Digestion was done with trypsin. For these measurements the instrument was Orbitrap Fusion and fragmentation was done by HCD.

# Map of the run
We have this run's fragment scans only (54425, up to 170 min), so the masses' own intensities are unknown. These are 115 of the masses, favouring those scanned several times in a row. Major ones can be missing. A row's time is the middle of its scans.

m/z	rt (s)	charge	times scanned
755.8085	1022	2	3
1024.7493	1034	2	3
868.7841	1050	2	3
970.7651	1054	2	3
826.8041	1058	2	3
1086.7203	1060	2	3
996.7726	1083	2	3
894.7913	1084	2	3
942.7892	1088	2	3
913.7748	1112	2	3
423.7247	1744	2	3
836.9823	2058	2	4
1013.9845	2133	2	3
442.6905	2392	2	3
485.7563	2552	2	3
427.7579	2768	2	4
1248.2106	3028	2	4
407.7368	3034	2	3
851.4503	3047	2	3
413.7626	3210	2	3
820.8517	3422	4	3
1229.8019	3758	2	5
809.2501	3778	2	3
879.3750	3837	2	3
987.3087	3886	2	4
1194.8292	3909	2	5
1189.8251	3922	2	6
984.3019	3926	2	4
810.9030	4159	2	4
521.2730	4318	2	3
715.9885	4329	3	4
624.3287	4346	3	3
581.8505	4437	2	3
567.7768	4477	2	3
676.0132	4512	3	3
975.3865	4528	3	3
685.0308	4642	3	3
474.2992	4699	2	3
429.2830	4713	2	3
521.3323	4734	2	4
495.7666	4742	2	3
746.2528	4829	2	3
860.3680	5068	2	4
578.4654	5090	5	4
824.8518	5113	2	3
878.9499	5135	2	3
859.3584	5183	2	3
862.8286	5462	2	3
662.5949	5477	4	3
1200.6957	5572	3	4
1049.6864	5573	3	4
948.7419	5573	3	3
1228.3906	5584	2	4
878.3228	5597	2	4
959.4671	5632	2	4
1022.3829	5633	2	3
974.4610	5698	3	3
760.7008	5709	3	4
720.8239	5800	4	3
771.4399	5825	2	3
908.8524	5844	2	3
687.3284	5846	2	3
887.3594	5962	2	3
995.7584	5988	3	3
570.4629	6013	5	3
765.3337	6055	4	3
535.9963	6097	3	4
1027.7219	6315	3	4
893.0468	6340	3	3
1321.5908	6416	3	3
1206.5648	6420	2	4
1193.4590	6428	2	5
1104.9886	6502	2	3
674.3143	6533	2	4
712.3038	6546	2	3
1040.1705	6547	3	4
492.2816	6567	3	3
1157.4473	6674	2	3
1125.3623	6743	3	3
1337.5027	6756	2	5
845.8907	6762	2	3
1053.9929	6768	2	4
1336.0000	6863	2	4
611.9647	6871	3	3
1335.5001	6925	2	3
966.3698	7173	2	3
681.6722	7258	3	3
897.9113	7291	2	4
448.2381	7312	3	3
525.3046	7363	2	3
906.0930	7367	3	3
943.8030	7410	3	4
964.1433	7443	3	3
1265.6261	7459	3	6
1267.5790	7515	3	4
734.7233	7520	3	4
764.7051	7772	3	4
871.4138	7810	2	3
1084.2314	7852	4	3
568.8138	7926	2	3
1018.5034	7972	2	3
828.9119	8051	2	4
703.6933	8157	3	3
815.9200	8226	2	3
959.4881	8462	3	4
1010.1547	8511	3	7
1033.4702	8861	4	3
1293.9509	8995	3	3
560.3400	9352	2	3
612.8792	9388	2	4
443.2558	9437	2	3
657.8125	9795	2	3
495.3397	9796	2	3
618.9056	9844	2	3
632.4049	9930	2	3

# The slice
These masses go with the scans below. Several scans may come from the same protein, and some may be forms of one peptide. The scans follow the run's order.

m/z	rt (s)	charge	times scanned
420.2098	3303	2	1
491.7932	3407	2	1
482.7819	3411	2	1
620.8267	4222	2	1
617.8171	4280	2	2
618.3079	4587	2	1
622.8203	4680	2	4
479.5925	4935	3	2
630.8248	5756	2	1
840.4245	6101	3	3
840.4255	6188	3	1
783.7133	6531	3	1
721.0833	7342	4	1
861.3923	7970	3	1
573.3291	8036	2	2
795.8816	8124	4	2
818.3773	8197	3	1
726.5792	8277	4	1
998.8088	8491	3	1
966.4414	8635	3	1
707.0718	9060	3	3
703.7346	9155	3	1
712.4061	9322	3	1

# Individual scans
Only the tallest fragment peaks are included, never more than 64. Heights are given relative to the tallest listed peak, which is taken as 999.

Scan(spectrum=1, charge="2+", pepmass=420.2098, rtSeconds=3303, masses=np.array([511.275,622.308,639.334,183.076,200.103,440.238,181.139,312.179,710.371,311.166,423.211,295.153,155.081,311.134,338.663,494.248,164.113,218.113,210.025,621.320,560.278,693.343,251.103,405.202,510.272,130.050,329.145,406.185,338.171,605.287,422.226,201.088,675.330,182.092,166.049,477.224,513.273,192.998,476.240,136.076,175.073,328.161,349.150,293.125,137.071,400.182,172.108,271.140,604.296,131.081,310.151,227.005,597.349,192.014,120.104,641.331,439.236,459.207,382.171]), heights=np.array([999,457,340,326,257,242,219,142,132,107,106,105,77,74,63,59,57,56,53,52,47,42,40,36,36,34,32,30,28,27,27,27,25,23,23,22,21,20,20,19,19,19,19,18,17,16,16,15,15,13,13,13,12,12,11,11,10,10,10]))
Leading candidate: EAQAQHR
Certainty: 75%
Matched peaks:
- y4, 511.275
- y5-NH3, 622.308
- y5, 639.334
- b2-H2O, 183.076
- int AQ, 200.103
- y3, 440.238
- y2, 312.179
- y6, 710.371
- y3-NH3, 423.211
- y2-NH3, 295.153
- b3-H2O, 311.134
- y4-NH3, 494.248
- y6-NH3, 693.343
- b3, 329.145
- y3-H2O, 422.226
- b2, 201.088
- int QAQ, 328.161
- b4, 400.182
- int AQ-CO, 172.108
- int AQA, 271.140
- b4-H2O, 382.171

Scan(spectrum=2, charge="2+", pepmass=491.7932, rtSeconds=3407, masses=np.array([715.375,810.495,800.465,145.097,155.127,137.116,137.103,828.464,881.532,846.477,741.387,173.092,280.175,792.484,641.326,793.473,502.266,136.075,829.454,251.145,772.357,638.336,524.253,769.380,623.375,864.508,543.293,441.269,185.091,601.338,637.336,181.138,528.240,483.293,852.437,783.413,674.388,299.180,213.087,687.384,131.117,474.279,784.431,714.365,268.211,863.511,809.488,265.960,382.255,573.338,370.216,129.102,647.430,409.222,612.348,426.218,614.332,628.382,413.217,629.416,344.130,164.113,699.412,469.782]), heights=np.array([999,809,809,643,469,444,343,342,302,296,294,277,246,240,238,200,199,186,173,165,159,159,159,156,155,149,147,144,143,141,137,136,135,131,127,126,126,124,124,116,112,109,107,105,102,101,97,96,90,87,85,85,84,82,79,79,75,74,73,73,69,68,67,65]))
Leading candidate: TAYR[Label:13C(6)15N(4)]VNLK[Label:13C(6)15N(2)]
Certainty: 99%
Matched peaks:
- b6, 715.375
- y6, 810.495
- a7, 800.465
- a2, 145.097
- y1, 155.127
- y1-H2O, 137.116
- b7, 828.464
- y7, 881.532
- b2, 173.092
- y6-NH3, 793.473
- b4, 502.266
- immonium Y, 136.075
- y7-NH3, 864.508
- int YR[Label:13C(6)15N(4)]VN, 543.293
- y7(2+), 441.269
- b5, 601.338
- a6, 687.384
- y2, 268.211
- y3, 382.255
- a5, 573.338
- y5, 647.430

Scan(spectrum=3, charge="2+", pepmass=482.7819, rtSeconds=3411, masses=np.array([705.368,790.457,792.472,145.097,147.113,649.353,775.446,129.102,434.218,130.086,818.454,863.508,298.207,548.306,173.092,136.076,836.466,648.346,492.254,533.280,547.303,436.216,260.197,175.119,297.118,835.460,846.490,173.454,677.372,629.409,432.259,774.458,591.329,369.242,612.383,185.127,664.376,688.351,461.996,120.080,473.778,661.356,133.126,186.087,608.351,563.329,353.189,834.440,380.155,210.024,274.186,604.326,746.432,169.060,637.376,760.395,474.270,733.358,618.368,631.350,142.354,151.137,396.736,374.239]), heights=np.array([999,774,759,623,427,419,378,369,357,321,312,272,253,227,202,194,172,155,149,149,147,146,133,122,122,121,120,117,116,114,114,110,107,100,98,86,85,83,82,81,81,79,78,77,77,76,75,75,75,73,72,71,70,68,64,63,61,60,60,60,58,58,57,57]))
Against scan 2, this peptide measures about 18.02 Da lighter. The peaks in common include scan 2's b2. Shifted by that mass, divided by the ion's charge: that scan's y5 to 629.409, y6 to 792.472, y7 to 863.508, y7(2+) to 432.259.
Leading candidate: TAYRVNLK
Certainty: 99%
Matched peaks:
- b6, 705.368
- a7, 790.457
- y6, 792.472
- a2, 145.097
- y1, 147.113
- y6-NH3, 775.446
- y1-H2O, 129.102
- y1-NH3, 130.086
- b7, 818.454
- y7, 863.508
- b2, 173.092
- immonium Y, 136.076
- b4, 492.254
- int YRVN, 533.280
- y2, 260.197
- y7-NH3, 846.490
- a6, 677.372
- y5, 629.409
- y7(2+), 432.259
- b5, 591.329
- y5-NH3, 612.383
- p-H2O(2+), 473.778
- a5, 563.329
- b6(2+), 353.189
- p-NH3(2+), 474.270
- y6(2+), 396.736
- y3, 374.239

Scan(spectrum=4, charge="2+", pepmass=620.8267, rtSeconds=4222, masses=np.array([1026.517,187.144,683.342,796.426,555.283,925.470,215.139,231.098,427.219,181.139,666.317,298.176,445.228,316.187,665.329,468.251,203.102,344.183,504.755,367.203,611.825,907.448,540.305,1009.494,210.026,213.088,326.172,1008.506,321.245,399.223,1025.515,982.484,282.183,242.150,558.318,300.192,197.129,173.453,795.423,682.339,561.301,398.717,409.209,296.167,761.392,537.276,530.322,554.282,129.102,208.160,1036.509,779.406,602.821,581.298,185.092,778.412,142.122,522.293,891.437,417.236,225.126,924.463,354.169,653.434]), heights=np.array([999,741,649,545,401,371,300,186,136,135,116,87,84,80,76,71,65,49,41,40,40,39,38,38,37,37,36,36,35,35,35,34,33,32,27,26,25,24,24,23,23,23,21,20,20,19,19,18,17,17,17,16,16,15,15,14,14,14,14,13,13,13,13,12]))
Leading candidate: TLTEIQSTADR[Label:13C(6)]
Certainty: 99%
Matched peaks:
- y9, 1026.517
- a2, 187.144
- y6, 683.342
- y7, 796.426
- y5, 555.283
- y8, 925.470
- b2, 215.139
- int TE, 231.098
- b4-H2O, 427.219
- y1, 181.139
- y6-NH3, 666.317
- b3-H2O, 298.176
- b4, 445.228
- b3, 316.187
- y6-H2O, 665.329
- y4, 468.251
- int TE-CO, 203.102
- int LTE, 344.183
- y9-H2O(2+), 504.755
- y3, 367.203
- p-H2O(2+), 611.825
- b5-H2O, 540.305
- y9-NH3, 1009.494
- int TE-H2O, 213.088
- int LTE-H2O, 326.172
- y9-H2O, 1008.506
- int IQ, 242.150
- b5, 558.318
- b2-H2O, 197.129
- y10-H2O(2+), 561.301
- y7(2+), 398.717
- y2, 296.167
- y5-H2O, 537.276
- a5, 530.322
- y7-NH3, 779.406
- y7-H2O, 778.412
- a4, 417.236

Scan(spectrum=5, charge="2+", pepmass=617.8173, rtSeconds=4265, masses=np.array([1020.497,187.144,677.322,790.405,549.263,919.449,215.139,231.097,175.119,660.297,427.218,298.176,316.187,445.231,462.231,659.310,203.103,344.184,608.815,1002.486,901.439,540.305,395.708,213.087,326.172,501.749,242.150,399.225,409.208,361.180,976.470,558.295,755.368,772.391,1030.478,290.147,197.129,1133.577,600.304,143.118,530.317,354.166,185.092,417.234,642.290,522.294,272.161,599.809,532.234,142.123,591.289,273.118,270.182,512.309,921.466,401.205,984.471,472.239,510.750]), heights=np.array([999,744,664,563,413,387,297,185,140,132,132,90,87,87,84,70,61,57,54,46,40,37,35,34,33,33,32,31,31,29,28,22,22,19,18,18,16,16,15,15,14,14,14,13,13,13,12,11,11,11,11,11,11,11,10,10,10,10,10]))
Relative to scan 4, the neutral mass is about 6.02 Da lighter. Shared peaks include that scan's b2, b3 and b4. Shifted by that mass: scan 4's y1 to 175.119, y2 to 290.147, y3 to 361.180, y4 to 462.231, y5 to 549.263.
Leading candidate: TLTEIQSTADR
Certainty: 99%
Matched peaks:
- y9, 1020.497
- a2, 187.144
- y6, 677.322
- y7, 790.405
- y5, 549.263
- y8, 919.449
- b2, 215.139
- int TE, 231.097
- y1, 175.119
- y6-NH3, 660.297
- b4-H2O, 427.218
- b3-H2O, 298.176
- b3, 316.187
- b4, 445.231
- y4, 462.231
- y6-H2O, 659.310
- int TE-CO, 203.103
- int LTE, 344.184
- p-H2O(2+), 608.815
- y9-H2O, 1002.486
- y8-H2O, 901.439
- b5-H2O, 540.305
- y7(2+), 395.708
- int TE-H2O, 213.087
- int LTE-H2O, 326.172
- y9-H2O(2+), 501.749
- int IQ, 242.150
- y3, 361.180
- y7-H2O, 772.391
- y2, 290.147
- b2-H2O, 197.129
- y10, 1133.577
- a4, 417.234
- y5-NH3, 532.234
- y2-NH3, 273.118
- int TEIQ, 472.239
- y9(2+), 510.750

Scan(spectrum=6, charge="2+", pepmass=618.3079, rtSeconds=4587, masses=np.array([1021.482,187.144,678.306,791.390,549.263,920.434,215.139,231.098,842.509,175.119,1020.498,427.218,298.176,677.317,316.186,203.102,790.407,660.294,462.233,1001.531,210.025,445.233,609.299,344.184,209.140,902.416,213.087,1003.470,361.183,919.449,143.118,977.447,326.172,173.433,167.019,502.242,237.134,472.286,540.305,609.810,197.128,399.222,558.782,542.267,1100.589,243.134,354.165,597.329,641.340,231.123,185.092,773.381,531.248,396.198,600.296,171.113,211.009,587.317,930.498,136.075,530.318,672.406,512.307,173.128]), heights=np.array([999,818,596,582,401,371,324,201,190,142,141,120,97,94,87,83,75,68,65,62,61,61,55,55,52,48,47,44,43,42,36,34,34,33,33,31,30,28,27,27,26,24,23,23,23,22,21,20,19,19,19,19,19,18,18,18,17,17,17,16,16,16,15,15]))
Against scan 5, this peptide measures about 0.98 Da heavier. The peaks in common include that scan's b2, b3, b4, y1, y3, y4 and y5. Moved by the same mass, divided by the ion's charge: that scan's y6 to 678.306, y7 to 791.390, y7(2+) to 396.198, y8 to 920.434, y9 to 1021.482.
Leading candidate: TLTEIQ[Deamidated]STADR
Certainty: 99%
Matched peaks:
- y9, 1021.482
- a2, 187.144
- y6, 678.306
- y7, 791.390
- y5, 549.263
- y8, 920.434
- b2, 215.139
- int TE, 231.098
- y1, 175.119
- b4-H2O, 427.218
- b3-H2O, 298.176
- b3, 316.186
- int TE-CO, 203.102
- y6-H2O, 660.294
- y4, 462.233
- b4, 445.233
- p-H2O(2+), 609.299
- int LTE, 344.184
- y8-H2O, 902.416
- int TE-H2O, 213.087
- y9-H2O, 1003.470
- y3, 361.183
- int LTE-H2O, 326.172
- y9-H2O(2+), 502.242
- b5-H2O, 540.305
- b2-H2O, 197.128
- y10-H2O(2+), 558.782
- int EI, 243.134
- y7-H2O, 773.381
- y5-H2O, 531.248
- y7(2+), 396.198

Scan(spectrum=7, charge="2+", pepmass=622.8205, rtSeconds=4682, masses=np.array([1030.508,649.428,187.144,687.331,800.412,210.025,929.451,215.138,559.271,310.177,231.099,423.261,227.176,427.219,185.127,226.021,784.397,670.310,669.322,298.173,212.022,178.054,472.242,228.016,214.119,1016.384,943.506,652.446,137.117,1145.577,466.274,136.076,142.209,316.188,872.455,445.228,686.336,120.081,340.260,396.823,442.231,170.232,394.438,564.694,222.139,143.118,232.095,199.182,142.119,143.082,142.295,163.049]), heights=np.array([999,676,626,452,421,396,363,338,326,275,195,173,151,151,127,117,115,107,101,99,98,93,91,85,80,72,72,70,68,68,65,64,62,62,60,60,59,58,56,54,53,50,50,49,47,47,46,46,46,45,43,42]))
Relative to scan 5, the neutral mass is about 10.01 Da heavier. Shared peaks include that scan's b2, b3 and b4. Shifted by that mass: that scan's y1 to 185.127, y4 to 472.242, y5 to 559.271, y6 to 687.331, y7 to 800.412.
Leading candidate: TLTEIQSTADR[Label:13C(6)15N(4)]
Certainty: 99%
Matched peaks:
- y9, 1030.508
- a2, 187.144
- y6, 687.331
- y7, 800.412
- y8, 929.451
- b2, 215.138
- y5, 559.271
- int TE, 231.099
- b4-H2O, 427.219
- y1, 185.127
- y6-NH3, 670.310
- y6-H2O, 669.322
- b3-H2O, 298.173
- y4, 472.242
- b3, 316.188
- b4, 445.228

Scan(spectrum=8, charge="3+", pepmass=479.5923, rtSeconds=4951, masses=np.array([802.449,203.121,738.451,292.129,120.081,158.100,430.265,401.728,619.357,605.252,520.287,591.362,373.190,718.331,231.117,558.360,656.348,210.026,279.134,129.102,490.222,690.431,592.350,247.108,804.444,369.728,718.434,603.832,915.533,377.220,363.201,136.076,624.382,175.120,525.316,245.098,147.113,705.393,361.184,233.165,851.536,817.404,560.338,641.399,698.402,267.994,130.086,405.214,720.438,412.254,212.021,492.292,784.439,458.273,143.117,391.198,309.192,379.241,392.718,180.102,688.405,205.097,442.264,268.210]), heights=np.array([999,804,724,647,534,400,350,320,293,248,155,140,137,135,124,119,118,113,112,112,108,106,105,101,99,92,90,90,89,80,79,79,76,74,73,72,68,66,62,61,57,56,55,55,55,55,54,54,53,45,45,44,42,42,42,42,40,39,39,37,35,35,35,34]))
Leading candidate: MVSGFIPM[Oxidation]KPSVK
Certainty: 99%
Matched peaks:
- y7, 802.449
- a2, 203.121
- y7-CH4SO, 738.451
- int SGF, 292.129
- immonium F, 120.081
- y4, 430.265
- y7(2+), 401.728
- int PM[Oxidation]K, 373.190
- b2, 231.117
- y5, 558.360
- int PM[Oxidation]KPSV, 656.348
- y1-H2O, 129.102
- y7-CH4SO(2+), 369.728
- y11(2+), 603.832
- y8, 915.533
- int PM[Oxidation], 245.098
- y1, 147.113
- y6, 705.393
- y8-CH4SO, 851.536
- y6-CH4SO, 641.399
- y1-NH3, 130.086
- int SGFI, 405.214
- y4-H2O, 412.254
- y7-H2O, 784.439
- y8(2+), 458.273
- int VSGF, 391.198
- int GF, 205.097

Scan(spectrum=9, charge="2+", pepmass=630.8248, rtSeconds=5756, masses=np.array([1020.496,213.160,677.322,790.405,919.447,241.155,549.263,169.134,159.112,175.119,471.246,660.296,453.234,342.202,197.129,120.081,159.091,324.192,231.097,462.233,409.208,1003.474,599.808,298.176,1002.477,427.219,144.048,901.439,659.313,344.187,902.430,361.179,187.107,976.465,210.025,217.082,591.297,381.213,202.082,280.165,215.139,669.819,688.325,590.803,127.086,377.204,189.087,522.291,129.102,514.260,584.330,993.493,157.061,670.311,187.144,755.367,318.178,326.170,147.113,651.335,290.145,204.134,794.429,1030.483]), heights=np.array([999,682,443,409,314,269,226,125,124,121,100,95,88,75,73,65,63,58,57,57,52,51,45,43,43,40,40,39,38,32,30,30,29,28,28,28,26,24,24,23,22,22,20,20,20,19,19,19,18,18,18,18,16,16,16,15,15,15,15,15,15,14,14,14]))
Relative to scan 5, the neutral mass is about 26.01 Da heavier. Recurring here: that scan's y2, y3, y4, y5, y6, y7, y8 and y9. Shifted by that mass: scan 5's b2 to 241.155, b3 to 342.202, b4 to 471.246.
Leading candidate: [Delta:H(2)C(2)]-TLTEIQSTADR
Certainty: 75%
Matched peaks:
- y9, 1020.496
- a2, 213.160
- y6, 677.322
- y7, 790.405
- y8, 919.447
- b2, 241.155
- y5, 549.263
- y1, 175.119
- b4, 471.246
- y6-NH3, 660.296
- b4-H2O, 453.234
- b3, 342.202
- int LT-H2O, 197.129
- b3-H2O, 324.192
- int TE, 231.097
- y4, 462.233
- y9-NH3, 1003.474
- y9-H2O, 1002.477
- y8-H2O, 901.439
- y6-H2O, 659.313
- y3, 361.179
- int LT, 215.139
- int ST, 189.087
- b5, 584.330
- int LT-CO, 187.144
- y2, 290.145

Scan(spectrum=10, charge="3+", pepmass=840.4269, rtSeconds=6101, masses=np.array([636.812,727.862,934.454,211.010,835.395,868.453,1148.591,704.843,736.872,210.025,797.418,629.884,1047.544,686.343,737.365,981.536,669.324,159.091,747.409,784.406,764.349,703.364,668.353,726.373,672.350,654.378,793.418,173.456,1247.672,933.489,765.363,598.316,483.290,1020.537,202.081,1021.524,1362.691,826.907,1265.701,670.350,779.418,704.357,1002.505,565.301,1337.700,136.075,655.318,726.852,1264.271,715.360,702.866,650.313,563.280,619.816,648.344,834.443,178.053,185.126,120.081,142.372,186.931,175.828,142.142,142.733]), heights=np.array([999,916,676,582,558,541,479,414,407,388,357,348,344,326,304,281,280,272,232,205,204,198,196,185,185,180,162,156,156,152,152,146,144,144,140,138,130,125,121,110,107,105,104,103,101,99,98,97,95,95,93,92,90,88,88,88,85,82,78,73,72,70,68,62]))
Leading candidate: VRYTQVWSHDVTIVANSTEASR
Certainty: 99%
Matched peaks:
- b10(2+), 636.812
- b12-H2O(2+), 727.862
- y9, 934.454
- y8, 835.395
- y11, 1148.591
- b12(2+), 736.872
- y10, 1047.544
- b11(2+), 686.343
- immonium W, 159.091
- b6, 747.409
- b13-H2O(2+), 784.406
- y7, 764.349
- b13(2+), 793.418
- y12, 1247.672
- b7, 933.489
- b8, 1020.537
- int NS, 202.081
- y13, 1362.691
- b8-H2O, 1002.505
- immonium Y, 136.075
- y6, 650.313
- y5, 563.280
- b5, 648.344
- b14-NH3(2+), 834.443
- b2-NH3(2+), 120.081

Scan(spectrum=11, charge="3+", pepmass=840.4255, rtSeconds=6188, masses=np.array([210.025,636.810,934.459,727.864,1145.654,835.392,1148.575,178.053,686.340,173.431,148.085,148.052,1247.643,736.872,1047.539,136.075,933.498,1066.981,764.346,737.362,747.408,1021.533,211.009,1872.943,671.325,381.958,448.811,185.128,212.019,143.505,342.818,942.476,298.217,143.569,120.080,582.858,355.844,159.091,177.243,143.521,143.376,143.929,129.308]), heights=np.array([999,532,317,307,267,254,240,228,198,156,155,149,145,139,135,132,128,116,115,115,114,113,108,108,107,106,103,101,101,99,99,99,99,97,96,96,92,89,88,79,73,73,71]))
The same precursor as scan 10. Recurring here: scan 10's b10(2+), b11(2+), b12(2+), y7, y8, y9, y10 and y11.
Leading candidate: VRYTQVWSHDVTIVANSTEASR
Certainty: 90%
Matched peaks:
- b10(2+), 636.810
- y9, 934.459
- b12-H2O(2+), 727.864
- y8, 835.392
- y11, 1148.575
- b11(2+), 686.340
- y12, 1247.643
- b12(2+), 736.872
- y10, 1047.539
- immonium Y, 136.075
- b7, 933.498
- y7, 764.346
- b6, 747.408
- b2-NH3(2+), 120.080
- immonium W, 159.091

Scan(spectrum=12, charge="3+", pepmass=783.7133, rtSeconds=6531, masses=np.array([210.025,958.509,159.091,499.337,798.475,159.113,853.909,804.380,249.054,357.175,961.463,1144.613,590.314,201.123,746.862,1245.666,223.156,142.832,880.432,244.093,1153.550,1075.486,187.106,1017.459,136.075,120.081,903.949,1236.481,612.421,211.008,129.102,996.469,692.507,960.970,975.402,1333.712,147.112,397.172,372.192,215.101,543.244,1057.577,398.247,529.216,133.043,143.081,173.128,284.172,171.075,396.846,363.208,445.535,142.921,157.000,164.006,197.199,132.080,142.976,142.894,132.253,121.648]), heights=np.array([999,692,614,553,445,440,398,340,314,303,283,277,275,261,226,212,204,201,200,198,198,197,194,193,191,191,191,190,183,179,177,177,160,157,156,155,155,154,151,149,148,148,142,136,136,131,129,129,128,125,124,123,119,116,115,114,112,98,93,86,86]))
Leading candidate: LDQADVVDC[Carbamidomethyl]STSVC[Carbamidomethyl]GELPKVR as its M+1 isotope
Certainty: 99%
Matched peaks:
- y8, 958.509
- y4, 499.337
- y7, 798.475
- y15(2+), 853.909
- y14(2+), 804.380
- b3, 357.175
- y10, 1144.613
- a2, 201.123
- y13(2+), 746.862
- y11, 1245.666
- y5, 612.421
- y18(2+), 996.469
- y17(2+), 960.970
- b5, 543.244
- y9, 1057.577
- immonium C(cam), 133.043

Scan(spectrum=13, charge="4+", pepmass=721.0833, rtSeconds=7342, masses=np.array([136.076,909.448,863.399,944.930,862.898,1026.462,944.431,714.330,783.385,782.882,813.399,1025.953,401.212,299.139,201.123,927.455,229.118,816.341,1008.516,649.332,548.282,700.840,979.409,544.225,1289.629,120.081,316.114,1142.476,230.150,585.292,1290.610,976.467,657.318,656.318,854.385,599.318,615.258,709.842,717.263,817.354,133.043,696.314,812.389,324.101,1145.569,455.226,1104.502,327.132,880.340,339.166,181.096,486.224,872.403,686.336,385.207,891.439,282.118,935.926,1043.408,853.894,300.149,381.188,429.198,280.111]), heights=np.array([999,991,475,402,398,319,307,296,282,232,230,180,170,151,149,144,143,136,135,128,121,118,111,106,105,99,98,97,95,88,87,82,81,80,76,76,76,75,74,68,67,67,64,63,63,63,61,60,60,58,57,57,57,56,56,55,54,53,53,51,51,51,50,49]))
Leading candidate: VEAEDLGVYYC[Carbamidomethyl]FQGSHVPYTFGGGTK
Certainty: 90%
Matched peaks:
- immonium Y, 136.076
- y9-H2O, 909.448
- y16-H2O(2+) M+1, 863.399
- y17-H2O(2+) M+1, 944.930
- y16-H2O(2+), 862.898
- b18(2+), 1026.462
- y17-H2O(2+), 944.431
- b7, 714.330
- y15-H2O(2+) M+1, 783.385
- y15-H2O(2+), 782.882
- b8, 813.399
- y18-H2O(2+), 1025.953
- y5-H2O, 401.212
- int YY-CO, 299.139
- a2, 201.123
- y9, 927.455
- b2, 229.118
- y10-H2O, 1008.516
- y7-H2O, 649.332
- y6-H2O, 548.282
- b5, 544.225
- y13-H2O, 1289.629
- immonium F, 120.081
- int AED, 316.114
- y2-H2O, 230.150
- y13-NH3, 1290.610
- b9, 976.467
- y14-NH3(2+), 709.842
- immonium C(cam), 133.043
- b7-H2O, 696.314
- y8-H2O, 812.389
- int YC[Carbamidomethyl], 324.101
- y11-H2O, 1145.569
- y9-H2O(2+), 455.226
- y20-NH3(2+), 1104.502
- int YY, 327.132
- a7, 686.336
- int DLGV, 385.207
- int GSH, 282.118
- int GSHV, 381.188
- b4, 429.198

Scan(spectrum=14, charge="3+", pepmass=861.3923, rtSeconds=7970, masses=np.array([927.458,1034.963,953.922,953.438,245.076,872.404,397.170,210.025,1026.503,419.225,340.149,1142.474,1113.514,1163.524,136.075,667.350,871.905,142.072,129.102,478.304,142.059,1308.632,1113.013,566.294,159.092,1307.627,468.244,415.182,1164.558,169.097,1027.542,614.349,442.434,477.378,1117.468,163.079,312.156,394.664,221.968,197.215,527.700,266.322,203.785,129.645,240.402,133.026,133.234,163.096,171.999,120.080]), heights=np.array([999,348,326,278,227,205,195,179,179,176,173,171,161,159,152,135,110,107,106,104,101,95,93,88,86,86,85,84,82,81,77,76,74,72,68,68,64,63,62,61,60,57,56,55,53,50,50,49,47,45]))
Relative to scan 13, the neutral mass is about 299.15 Da lighter. The peaks in common include scan 13's y9. Moved by the same mass: that scan's b5 to 245.076 (b2 here), b7 to 415.182 (b4 here).
Leading candidate: EDLGVYYC[Carbamidomethyl]FQGSHVPYTFGGGTK
Certainty: 99%
Matched peaks:
- y9, 927.458
- y18(2+), 1034.963
- y17(2+), 953.438
- b2, 245.076
- y16(2+) M+1, 872.404
- b4-H2O, 397.170
- y5, 419.225
- b3-H2O, 340.149
- y20(2+) M+1, 1113.514
- immonium Y, 136.075
- y7, 667.350
- y16(2+), 871.905
- y1-H2O, 129.102
- y13 M+1, 1308.632
- y20(2+), 1113.013
- y6, 566.294
- y13, 1307.627
- b4, 415.182
- immonium F, 120.080

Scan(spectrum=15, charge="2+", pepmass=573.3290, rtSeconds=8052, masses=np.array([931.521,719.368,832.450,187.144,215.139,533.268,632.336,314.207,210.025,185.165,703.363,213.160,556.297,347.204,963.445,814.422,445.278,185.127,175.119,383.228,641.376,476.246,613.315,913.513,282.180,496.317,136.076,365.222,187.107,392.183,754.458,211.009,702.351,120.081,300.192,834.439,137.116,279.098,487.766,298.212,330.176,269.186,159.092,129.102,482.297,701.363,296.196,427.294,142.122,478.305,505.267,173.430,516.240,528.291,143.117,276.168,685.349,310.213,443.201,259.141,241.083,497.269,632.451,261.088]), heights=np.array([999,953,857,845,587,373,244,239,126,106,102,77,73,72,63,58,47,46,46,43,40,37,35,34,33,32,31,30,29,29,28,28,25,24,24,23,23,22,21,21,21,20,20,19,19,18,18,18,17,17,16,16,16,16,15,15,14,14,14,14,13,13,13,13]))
Leading candidate: TIVLSVGEATR
Certainty: 99%
Matched peaks:
- y9, 931.521
- y7, 719.368
- y8, 832.450
- a2, 187.144
- b2, 215.139
- y5, 533.268
- y6, 632.336
- b3, 314.207
- int IV-CO, 185.165
- int IV, 213.160
- y3, 347.204
- y1, 175.119
- y4, 476.246
- y9-H2O, 913.513
- int VLS-H2O, 282.180
- b5-H2O, 496.317
- int SV, 187.107
- int VLS, 300.192
- y3-NH3, 330.176
- y7-H2O, 701.363
- b3-H2O, 296.196
- b4, 427.294
- y5-NH3, 516.240
- y2, 276.168
- y2-NH3, 259.141

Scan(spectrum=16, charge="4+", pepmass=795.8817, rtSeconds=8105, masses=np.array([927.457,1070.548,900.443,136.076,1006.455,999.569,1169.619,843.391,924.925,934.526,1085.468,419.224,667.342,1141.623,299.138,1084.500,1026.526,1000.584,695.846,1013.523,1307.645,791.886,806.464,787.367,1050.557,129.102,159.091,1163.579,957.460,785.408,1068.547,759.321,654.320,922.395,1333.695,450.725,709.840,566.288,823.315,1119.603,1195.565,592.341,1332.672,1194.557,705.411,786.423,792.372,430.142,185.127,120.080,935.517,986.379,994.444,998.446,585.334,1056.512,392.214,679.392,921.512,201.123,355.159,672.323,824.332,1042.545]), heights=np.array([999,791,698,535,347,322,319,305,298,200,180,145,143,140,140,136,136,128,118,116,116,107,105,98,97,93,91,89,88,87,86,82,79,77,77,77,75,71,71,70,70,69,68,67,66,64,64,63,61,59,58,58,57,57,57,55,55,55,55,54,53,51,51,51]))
Compared with scan 14, the neutral mass is about 598.34 Da heavier. The peaks in common include that scan's y5, y6, y7, y9 and y13. Shifted by that mass: that scan's b4 to 1013.523 (b9 here).
Leading candidate: ISRVEAEDLGVYYCFQGSHVPYTFGGGTK
Certainty: 99%
Matched peaks:
- y9, 927.457
- b10, 1070.548
- b8, 900.443
- immonium Y, 136.076
- y18(2+), 1006.455
- b11, 1169.619
- y16(2+), 843.391
- y17(2+), 924.925
- y5, 419.224
- y7, 667.342
- a11, 1141.623
- y20(2+), 1084.500
- y10, 1026.526
- b9, 1013.523
- y13, 1307.645
- y15(2+), 791.886
- y1-H2O, 129.102
- y11, 1163.579
- b7, 785.408
- y13(2+), 654.320
- b8(2+), 450.725
- y14-NH3(2+), 709.840
- y6, 566.288
- b12, 1332.672
- int YYC, 430.142
- immonium F, 120.080
- b5, 585.334
- b2, 201.123

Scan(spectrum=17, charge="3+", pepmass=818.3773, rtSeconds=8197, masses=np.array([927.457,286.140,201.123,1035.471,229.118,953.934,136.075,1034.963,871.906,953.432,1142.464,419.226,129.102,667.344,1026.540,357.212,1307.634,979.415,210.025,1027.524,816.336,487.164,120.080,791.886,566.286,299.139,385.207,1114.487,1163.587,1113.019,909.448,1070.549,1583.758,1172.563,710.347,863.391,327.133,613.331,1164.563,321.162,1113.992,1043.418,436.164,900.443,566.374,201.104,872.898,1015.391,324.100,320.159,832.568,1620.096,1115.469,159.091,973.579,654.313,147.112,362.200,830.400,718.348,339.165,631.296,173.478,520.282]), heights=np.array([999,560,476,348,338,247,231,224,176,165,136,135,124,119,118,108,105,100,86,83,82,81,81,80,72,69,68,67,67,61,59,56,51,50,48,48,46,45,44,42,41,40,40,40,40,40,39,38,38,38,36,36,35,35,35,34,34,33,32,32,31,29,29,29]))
Against scan 14, this peptide measures about 129.04 Da lighter. The peaks in common include scan 14's y6, y7, y9, y13, y16(2+), y17(2+), y18(2+) and y20(2+). Moved by the same mass: scan 14's b4 to 286.140 (b3 here).
Leading candidate: DLGVYYC[Carbamidomethyl]FQGSHVPYTFGGGTK
Certainty: 99%
Matched peaks:
- y9, 927.457
- b3, 286.140
- a2, 201.123
- y18(2+) M+1, 1035.471
- b2, 229.118
- y17(2+) M+1, 953.934
- immonium Y, 136.075
- y18(2+), 1034.963
- y16(2+), 871.906
- y17(2+), 953.432
- y5, 419.226
- y1-H2O, 129.102
- y7, 667.344
- y10, 1026.540
- a4, 357.212
- y13, 1307.634
- int YYC[Carbamidomethyl], 487.164
- immonium F, 120.080
- y15(2+), 791.886
- y6, 566.286
- int YY-CO, 299.139
- b4, 385.207
- y11, 1163.587
- y20(2+), 1113.019
- y9-H2O, 909.448
- y16-NH3(2+), 863.391
- int YY, 327.133
- int C[Carbamidomethyl]FQ, 436.164
- int YC[Carbamidomethyl], 324.100
- int GVY, 320.159
- y13(2+), 654.313
- y1, 147.112
- y4, 362.200
- y8, 830.400
- y14(2+), 718.348

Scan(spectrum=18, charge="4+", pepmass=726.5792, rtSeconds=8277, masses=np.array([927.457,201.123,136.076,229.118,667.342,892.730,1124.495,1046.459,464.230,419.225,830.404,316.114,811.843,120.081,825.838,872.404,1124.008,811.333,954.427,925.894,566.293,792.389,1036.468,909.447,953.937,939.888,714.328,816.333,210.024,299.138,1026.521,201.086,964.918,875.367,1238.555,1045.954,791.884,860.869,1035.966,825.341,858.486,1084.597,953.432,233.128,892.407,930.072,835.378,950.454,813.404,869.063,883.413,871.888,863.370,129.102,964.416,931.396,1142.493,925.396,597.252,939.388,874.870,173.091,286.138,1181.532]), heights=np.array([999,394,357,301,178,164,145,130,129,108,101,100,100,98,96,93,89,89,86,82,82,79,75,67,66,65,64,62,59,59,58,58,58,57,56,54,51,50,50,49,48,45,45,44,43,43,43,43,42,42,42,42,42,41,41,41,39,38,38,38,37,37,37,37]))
Leading candidate: none found

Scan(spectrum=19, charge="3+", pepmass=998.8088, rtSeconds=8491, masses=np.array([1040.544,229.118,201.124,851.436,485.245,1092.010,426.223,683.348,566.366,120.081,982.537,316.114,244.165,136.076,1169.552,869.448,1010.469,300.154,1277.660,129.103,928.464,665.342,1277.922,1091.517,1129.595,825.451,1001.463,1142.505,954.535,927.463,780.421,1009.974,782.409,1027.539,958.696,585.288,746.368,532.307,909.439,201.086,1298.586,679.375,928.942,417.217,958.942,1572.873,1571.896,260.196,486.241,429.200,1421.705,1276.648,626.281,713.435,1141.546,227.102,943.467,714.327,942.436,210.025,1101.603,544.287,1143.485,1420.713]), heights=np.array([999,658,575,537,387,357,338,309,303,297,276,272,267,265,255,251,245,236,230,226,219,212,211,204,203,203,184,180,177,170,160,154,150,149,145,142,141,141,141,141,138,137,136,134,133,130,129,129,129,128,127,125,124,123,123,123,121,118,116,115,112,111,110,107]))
Compared with scan 13, the neutral mass is about 113.10 Da heavier. The peaks in common include that scan's b2, b4 and b7. Moved by the same mass: scan 13's y9 to 1040.544 (y10 here).
Leading candidate: VEAEDLGVYYC[Carbamidomethyl]FQGSHVPYTFGGGTKL
Certainty: 90%
Matched peaks:
- y10, 1040.544
- b2, 229.118
- a2, 201.124
- y19(2+) M+1, 1092.010
- immonium F, 120.081
- int AED, 316.114
- immonium Y, 136.076
- y21(2+), 1169.552
- y18(2+) M+1, 1010.469
- b3, 300.154
- y19(2+), 1091.517
- y18-NH3(2+), 1001.463
- y8, 780.421
- y18(2+), 1009.974
- y6, 532.307
- y7, 679.375
- y2, 260.196
- b4, 429.200
- y14 M+1, 1421.705
- y12, 1276.648
- b7, 714.327
- y14, 1420.713

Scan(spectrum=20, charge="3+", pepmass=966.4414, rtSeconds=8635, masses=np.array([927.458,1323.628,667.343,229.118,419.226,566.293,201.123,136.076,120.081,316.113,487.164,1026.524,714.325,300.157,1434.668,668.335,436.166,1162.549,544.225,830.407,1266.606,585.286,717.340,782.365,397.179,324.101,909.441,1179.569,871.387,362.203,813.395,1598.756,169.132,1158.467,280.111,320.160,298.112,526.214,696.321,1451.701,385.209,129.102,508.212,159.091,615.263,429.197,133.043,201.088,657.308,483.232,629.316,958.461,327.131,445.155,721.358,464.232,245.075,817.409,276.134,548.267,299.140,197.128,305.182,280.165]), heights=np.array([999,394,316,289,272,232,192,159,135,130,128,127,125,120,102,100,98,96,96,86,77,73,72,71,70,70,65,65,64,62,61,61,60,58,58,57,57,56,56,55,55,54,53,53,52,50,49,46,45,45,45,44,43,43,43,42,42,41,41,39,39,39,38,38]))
Against scan 13, this peptide measures about 16.00 Da heavier. The peaks in common include that scan's b2, b4, b5, b7, b8 and y9.
Leading candidate: VEAEDLGVYYC[Carbamidomethyl]FQGSH[Oxidation]VPYTFGGGTK
Certainty: 90%
Matched peaks:
- y9, 927.458
- y13, 1323.628
- y7, 667.343
- b2, 229.118
- y5, 419.226
- y6, 566.293
- a2, 201.123
- immonium Y, 136.076
- immonium F, 120.081
- int AED, 316.113
- int YYC[Carbamidomethyl], 487.164
- y10, 1026.524
- b7, 714.325
- b3, 300.157
- y14-NH3, 1434.668
- int C[Carbamidomethyl]FQ, 436.166
- y11-NH3, 1162.549
- b5, 544.225
- y8, 830.407
- y12, 1266.606
- y14-H2O(2+), 717.340
- int YC[Carbamidomethyl], 324.101
- y9-H2O, 909.441
- y11, 1179.569
- y16-NH3(2+), 871.387
- y4, 362.203
- b8, 813.395
- y15, 1598.756
- int VP-CO, 169.132
- int GVY, 320.160
- int GSH[Oxidation], 298.112
- b5-H2O, 526.214
- b7-H2O, 696.321
- y14, 1451.701
- int DLGV, 385.209
- y1-H2O, 129.102
- b4, 429.197
- immonium C(cam), 133.043
- int EA, 201.088
- b6, 657.308
- a6, 629.316
- b9-H2O, 958.461
- int YY, 327.131
- int EAED, 445.155
- y9(2+), 464.232
- int ED, 245.075
- int FQ, 276.134
- int YY-CO, 299.140
- int VP, 197.128
- y3, 305.182

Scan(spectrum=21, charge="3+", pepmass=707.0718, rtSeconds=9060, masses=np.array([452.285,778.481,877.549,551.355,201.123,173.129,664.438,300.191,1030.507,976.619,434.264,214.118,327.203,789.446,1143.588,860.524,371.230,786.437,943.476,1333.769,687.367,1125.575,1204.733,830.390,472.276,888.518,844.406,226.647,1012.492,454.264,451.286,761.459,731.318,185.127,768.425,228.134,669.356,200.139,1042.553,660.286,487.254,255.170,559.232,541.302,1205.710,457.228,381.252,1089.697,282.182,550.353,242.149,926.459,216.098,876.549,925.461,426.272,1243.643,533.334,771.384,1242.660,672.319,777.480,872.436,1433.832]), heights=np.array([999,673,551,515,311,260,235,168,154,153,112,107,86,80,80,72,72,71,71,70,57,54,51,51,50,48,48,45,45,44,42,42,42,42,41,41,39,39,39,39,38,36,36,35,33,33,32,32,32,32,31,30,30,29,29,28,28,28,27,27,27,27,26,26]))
Leading candidate: SLVATSQVEDLVVNLVPLGR[Label:13C(6)15N(4)]
Certainty: 99%
Matched peaks:
- y4, 452.285
- y7, 778.481
- y8, 877.549
- y5, 551.355
- b2, 201.123
- a2, 173.129
- y6, 664.438
- b3, 300.191
- b10, 1030.507
- y9, 976.619
- int VN, 214.118
- int VNL, 327.203
- b11, 1143.588
- y8-NH3, 860.524
- b4, 371.230
- b8, 786.437
- y12, 1333.769
- b7, 687.367
- b11-H2O, 1125.575
- y11, 1204.733
- b5, 472.276
- y4(2+), 226.647
- b10-H2O, 1012.492
- b5-H2O, 454.264
- y7-NH3, 761.459
- y1, 185.127
- b8-H2O, 768.425
- int QV, 228.134
- b7-H2O, 669.356
- int QV-CO, 200.139
- b6-H2O, 541.302
- int VEDL, 457.228
- y10, 1089.697
- b3-H2O, 282.182
- y2, 242.149
- int SQ, 216.098
- int LVVN, 426.272
- b12, 1242.660

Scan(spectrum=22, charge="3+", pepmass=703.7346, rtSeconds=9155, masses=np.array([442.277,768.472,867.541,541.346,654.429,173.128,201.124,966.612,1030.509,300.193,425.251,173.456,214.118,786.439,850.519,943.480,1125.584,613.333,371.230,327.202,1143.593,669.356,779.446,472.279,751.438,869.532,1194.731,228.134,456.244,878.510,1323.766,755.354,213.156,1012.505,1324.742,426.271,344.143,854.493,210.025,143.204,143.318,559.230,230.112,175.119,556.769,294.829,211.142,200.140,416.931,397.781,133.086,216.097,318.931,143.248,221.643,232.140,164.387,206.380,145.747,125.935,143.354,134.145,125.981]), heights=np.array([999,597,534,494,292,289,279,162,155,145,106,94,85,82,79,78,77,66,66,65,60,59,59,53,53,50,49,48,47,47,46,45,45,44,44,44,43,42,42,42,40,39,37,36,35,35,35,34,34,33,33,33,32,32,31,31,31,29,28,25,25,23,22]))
Relative to scan 21, this peptide measures about 10.01 Da lighter. The peaks in common include scan 21's b2, b3, b4, b5, b8, b10 and b11. Moved by the same mass, divided by the ion's charge: that scan's y1 to 175.119, y2 to 232.140, y4 to 442.277, y4(2+) to 221.643, y5 to 541.346.
Leading candidate: SLVATSQVEDLVVNLVPLGR
Certainty: 99%
Matched peaks:
- y4, 442.277
- y7, 768.472
- y8, 867.541
- y5, 541.346
- y6, 654.429
- a2, 173.128
- b2, 201.124
- y9, 966.612
- b10, 1030.509
- b3, 300.193
- y4-NH3, 425.251
- int VN, 214.118
- b8, 786.439
- y8-NH3, 850.519
- b11-H2O, 1125.584
- b4, 371.230
- int VNL, 327.202
- b11, 1143.593
- b7-H2O, 669.356
- b5, 472.279
- y11, 1194.731
- int QV, 228.134
- y12, 1323.766
- b10-H2O, 1012.505
- int LVVN, 426.271
- int VED, 344.143
- y1, 175.119
- int QV-CO, 200.140
- int SQ, 216.097
- y4(2+), 221.643
- y2, 232.140

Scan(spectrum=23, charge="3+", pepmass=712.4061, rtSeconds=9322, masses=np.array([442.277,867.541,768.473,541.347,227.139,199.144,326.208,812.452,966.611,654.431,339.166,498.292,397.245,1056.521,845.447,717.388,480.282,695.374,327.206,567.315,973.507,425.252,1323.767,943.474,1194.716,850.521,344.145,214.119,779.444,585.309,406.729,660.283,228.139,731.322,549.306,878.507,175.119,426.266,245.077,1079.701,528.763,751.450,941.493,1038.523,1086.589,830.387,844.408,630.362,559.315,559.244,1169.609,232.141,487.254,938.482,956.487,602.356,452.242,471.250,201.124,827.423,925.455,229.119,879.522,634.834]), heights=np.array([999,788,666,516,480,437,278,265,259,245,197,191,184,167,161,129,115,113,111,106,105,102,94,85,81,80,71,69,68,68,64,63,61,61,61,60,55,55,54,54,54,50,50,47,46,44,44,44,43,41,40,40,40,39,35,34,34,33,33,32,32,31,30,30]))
Relative to scan 22, the neutral mass is about 26.01 Da heavier. The peaks in common include that scan's y4, y5, y6, y7, y8, y9, y11 and y12. Moved by the same mass: scan 22's b2 to 227.139, b3 to 326.208, b4 to 397.245, b5 to 498.292, b8 to 812.452.
Leading candidate: [Delta:H(2)C(2)]-SLVATSQVEDLVVNLVPLGR
Certainty: 60%
Matched peaks:
- y4, 442.277
- y8, 867.541
- y7, 768.473
- y5, 541.347
- b2, 227.139
- a2, 199.144
- b3, 326.208
- b8, 812.452
- y9, 966.611
- y6, 654.431
- b5, 498.292
- b4, 397.245
- b10, 1056.521
- b5-H2O, 480.282
- b7-H2O, 695.374
- int VNL, 327.206
- b6-H2O, 567.315
- y4-NH3, 425.252
- y12, 1323.767
- y11, 1194.716
- y8-NH3, 850.521
- int VED, 344.145
- int VN, 214.119
- y1, 175.119
- int ED, 245.077
- y10, 1079.701
- y7-NH3, 751.450
- b9, 941.493
- b11, 1169.609
- y2, 232.141
- int VE-CO, 201.124
- int VE, 229.119

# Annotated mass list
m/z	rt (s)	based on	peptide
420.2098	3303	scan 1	EAQAQHR (uncertain)
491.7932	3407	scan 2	TAYR[Label:13C(6)15N(4)]VNLK[Label:13C(6)15N(2)]
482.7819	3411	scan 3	TAYRVNLK
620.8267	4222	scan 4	TLTEIQSTADR[Label:13C(6)]
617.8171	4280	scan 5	TLTEIQSTADR
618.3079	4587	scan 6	TLTEIQ[Deamidated]STADR
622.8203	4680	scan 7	TLTEIQSTADR[Label:13C(6)15N(4)]
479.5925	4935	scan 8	MVSGFIPM[Oxidation]KPSVK
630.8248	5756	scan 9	[Delta:H(2)C(2)]-TLTEIQSTADR (uncertain)
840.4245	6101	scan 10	VRYTQVWSHDVTIVANSTEASR
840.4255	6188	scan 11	VRYTQVWSHDVTIVANSTEASR
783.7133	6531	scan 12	LDQADVVDC[Carbamidomethyl]STSVC[Carbamidomethyl]GELPKVR as its M+1 isotope
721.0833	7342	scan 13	VEAEDLGVYYC[Carbamidomethyl]FQGSHVPYTFGGGTK
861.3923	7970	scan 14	EDLGVYYC[Carbamidomethyl]FQGSHVPYTFGGGTK
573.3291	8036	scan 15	TIVLSVGEATR
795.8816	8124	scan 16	ISRVEAEDLGVYYCFQGSHVPYTFGGGTK
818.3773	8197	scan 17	DLGVYYC[Carbamidomethyl]FQGSHVPYTFGGGTK
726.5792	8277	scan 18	unassigned
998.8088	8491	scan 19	VEAEDLGVYYC[Carbamidomethyl]FQGSHVPYTFGGGTKL
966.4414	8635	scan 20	VEAEDLGVYYC[Carbamidomethyl]FQGSH[Oxidation]VPYTFGGGTK
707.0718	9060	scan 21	SLVATSQVEDLVVNLVPLGR[Label:13C(6)15N(4)]
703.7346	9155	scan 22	SLVATSQVEDLVVNLVPLGR
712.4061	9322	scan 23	[Delta:H(2)C(2)]-SLVATSQVEDLVVNLVPLGR (uncertain)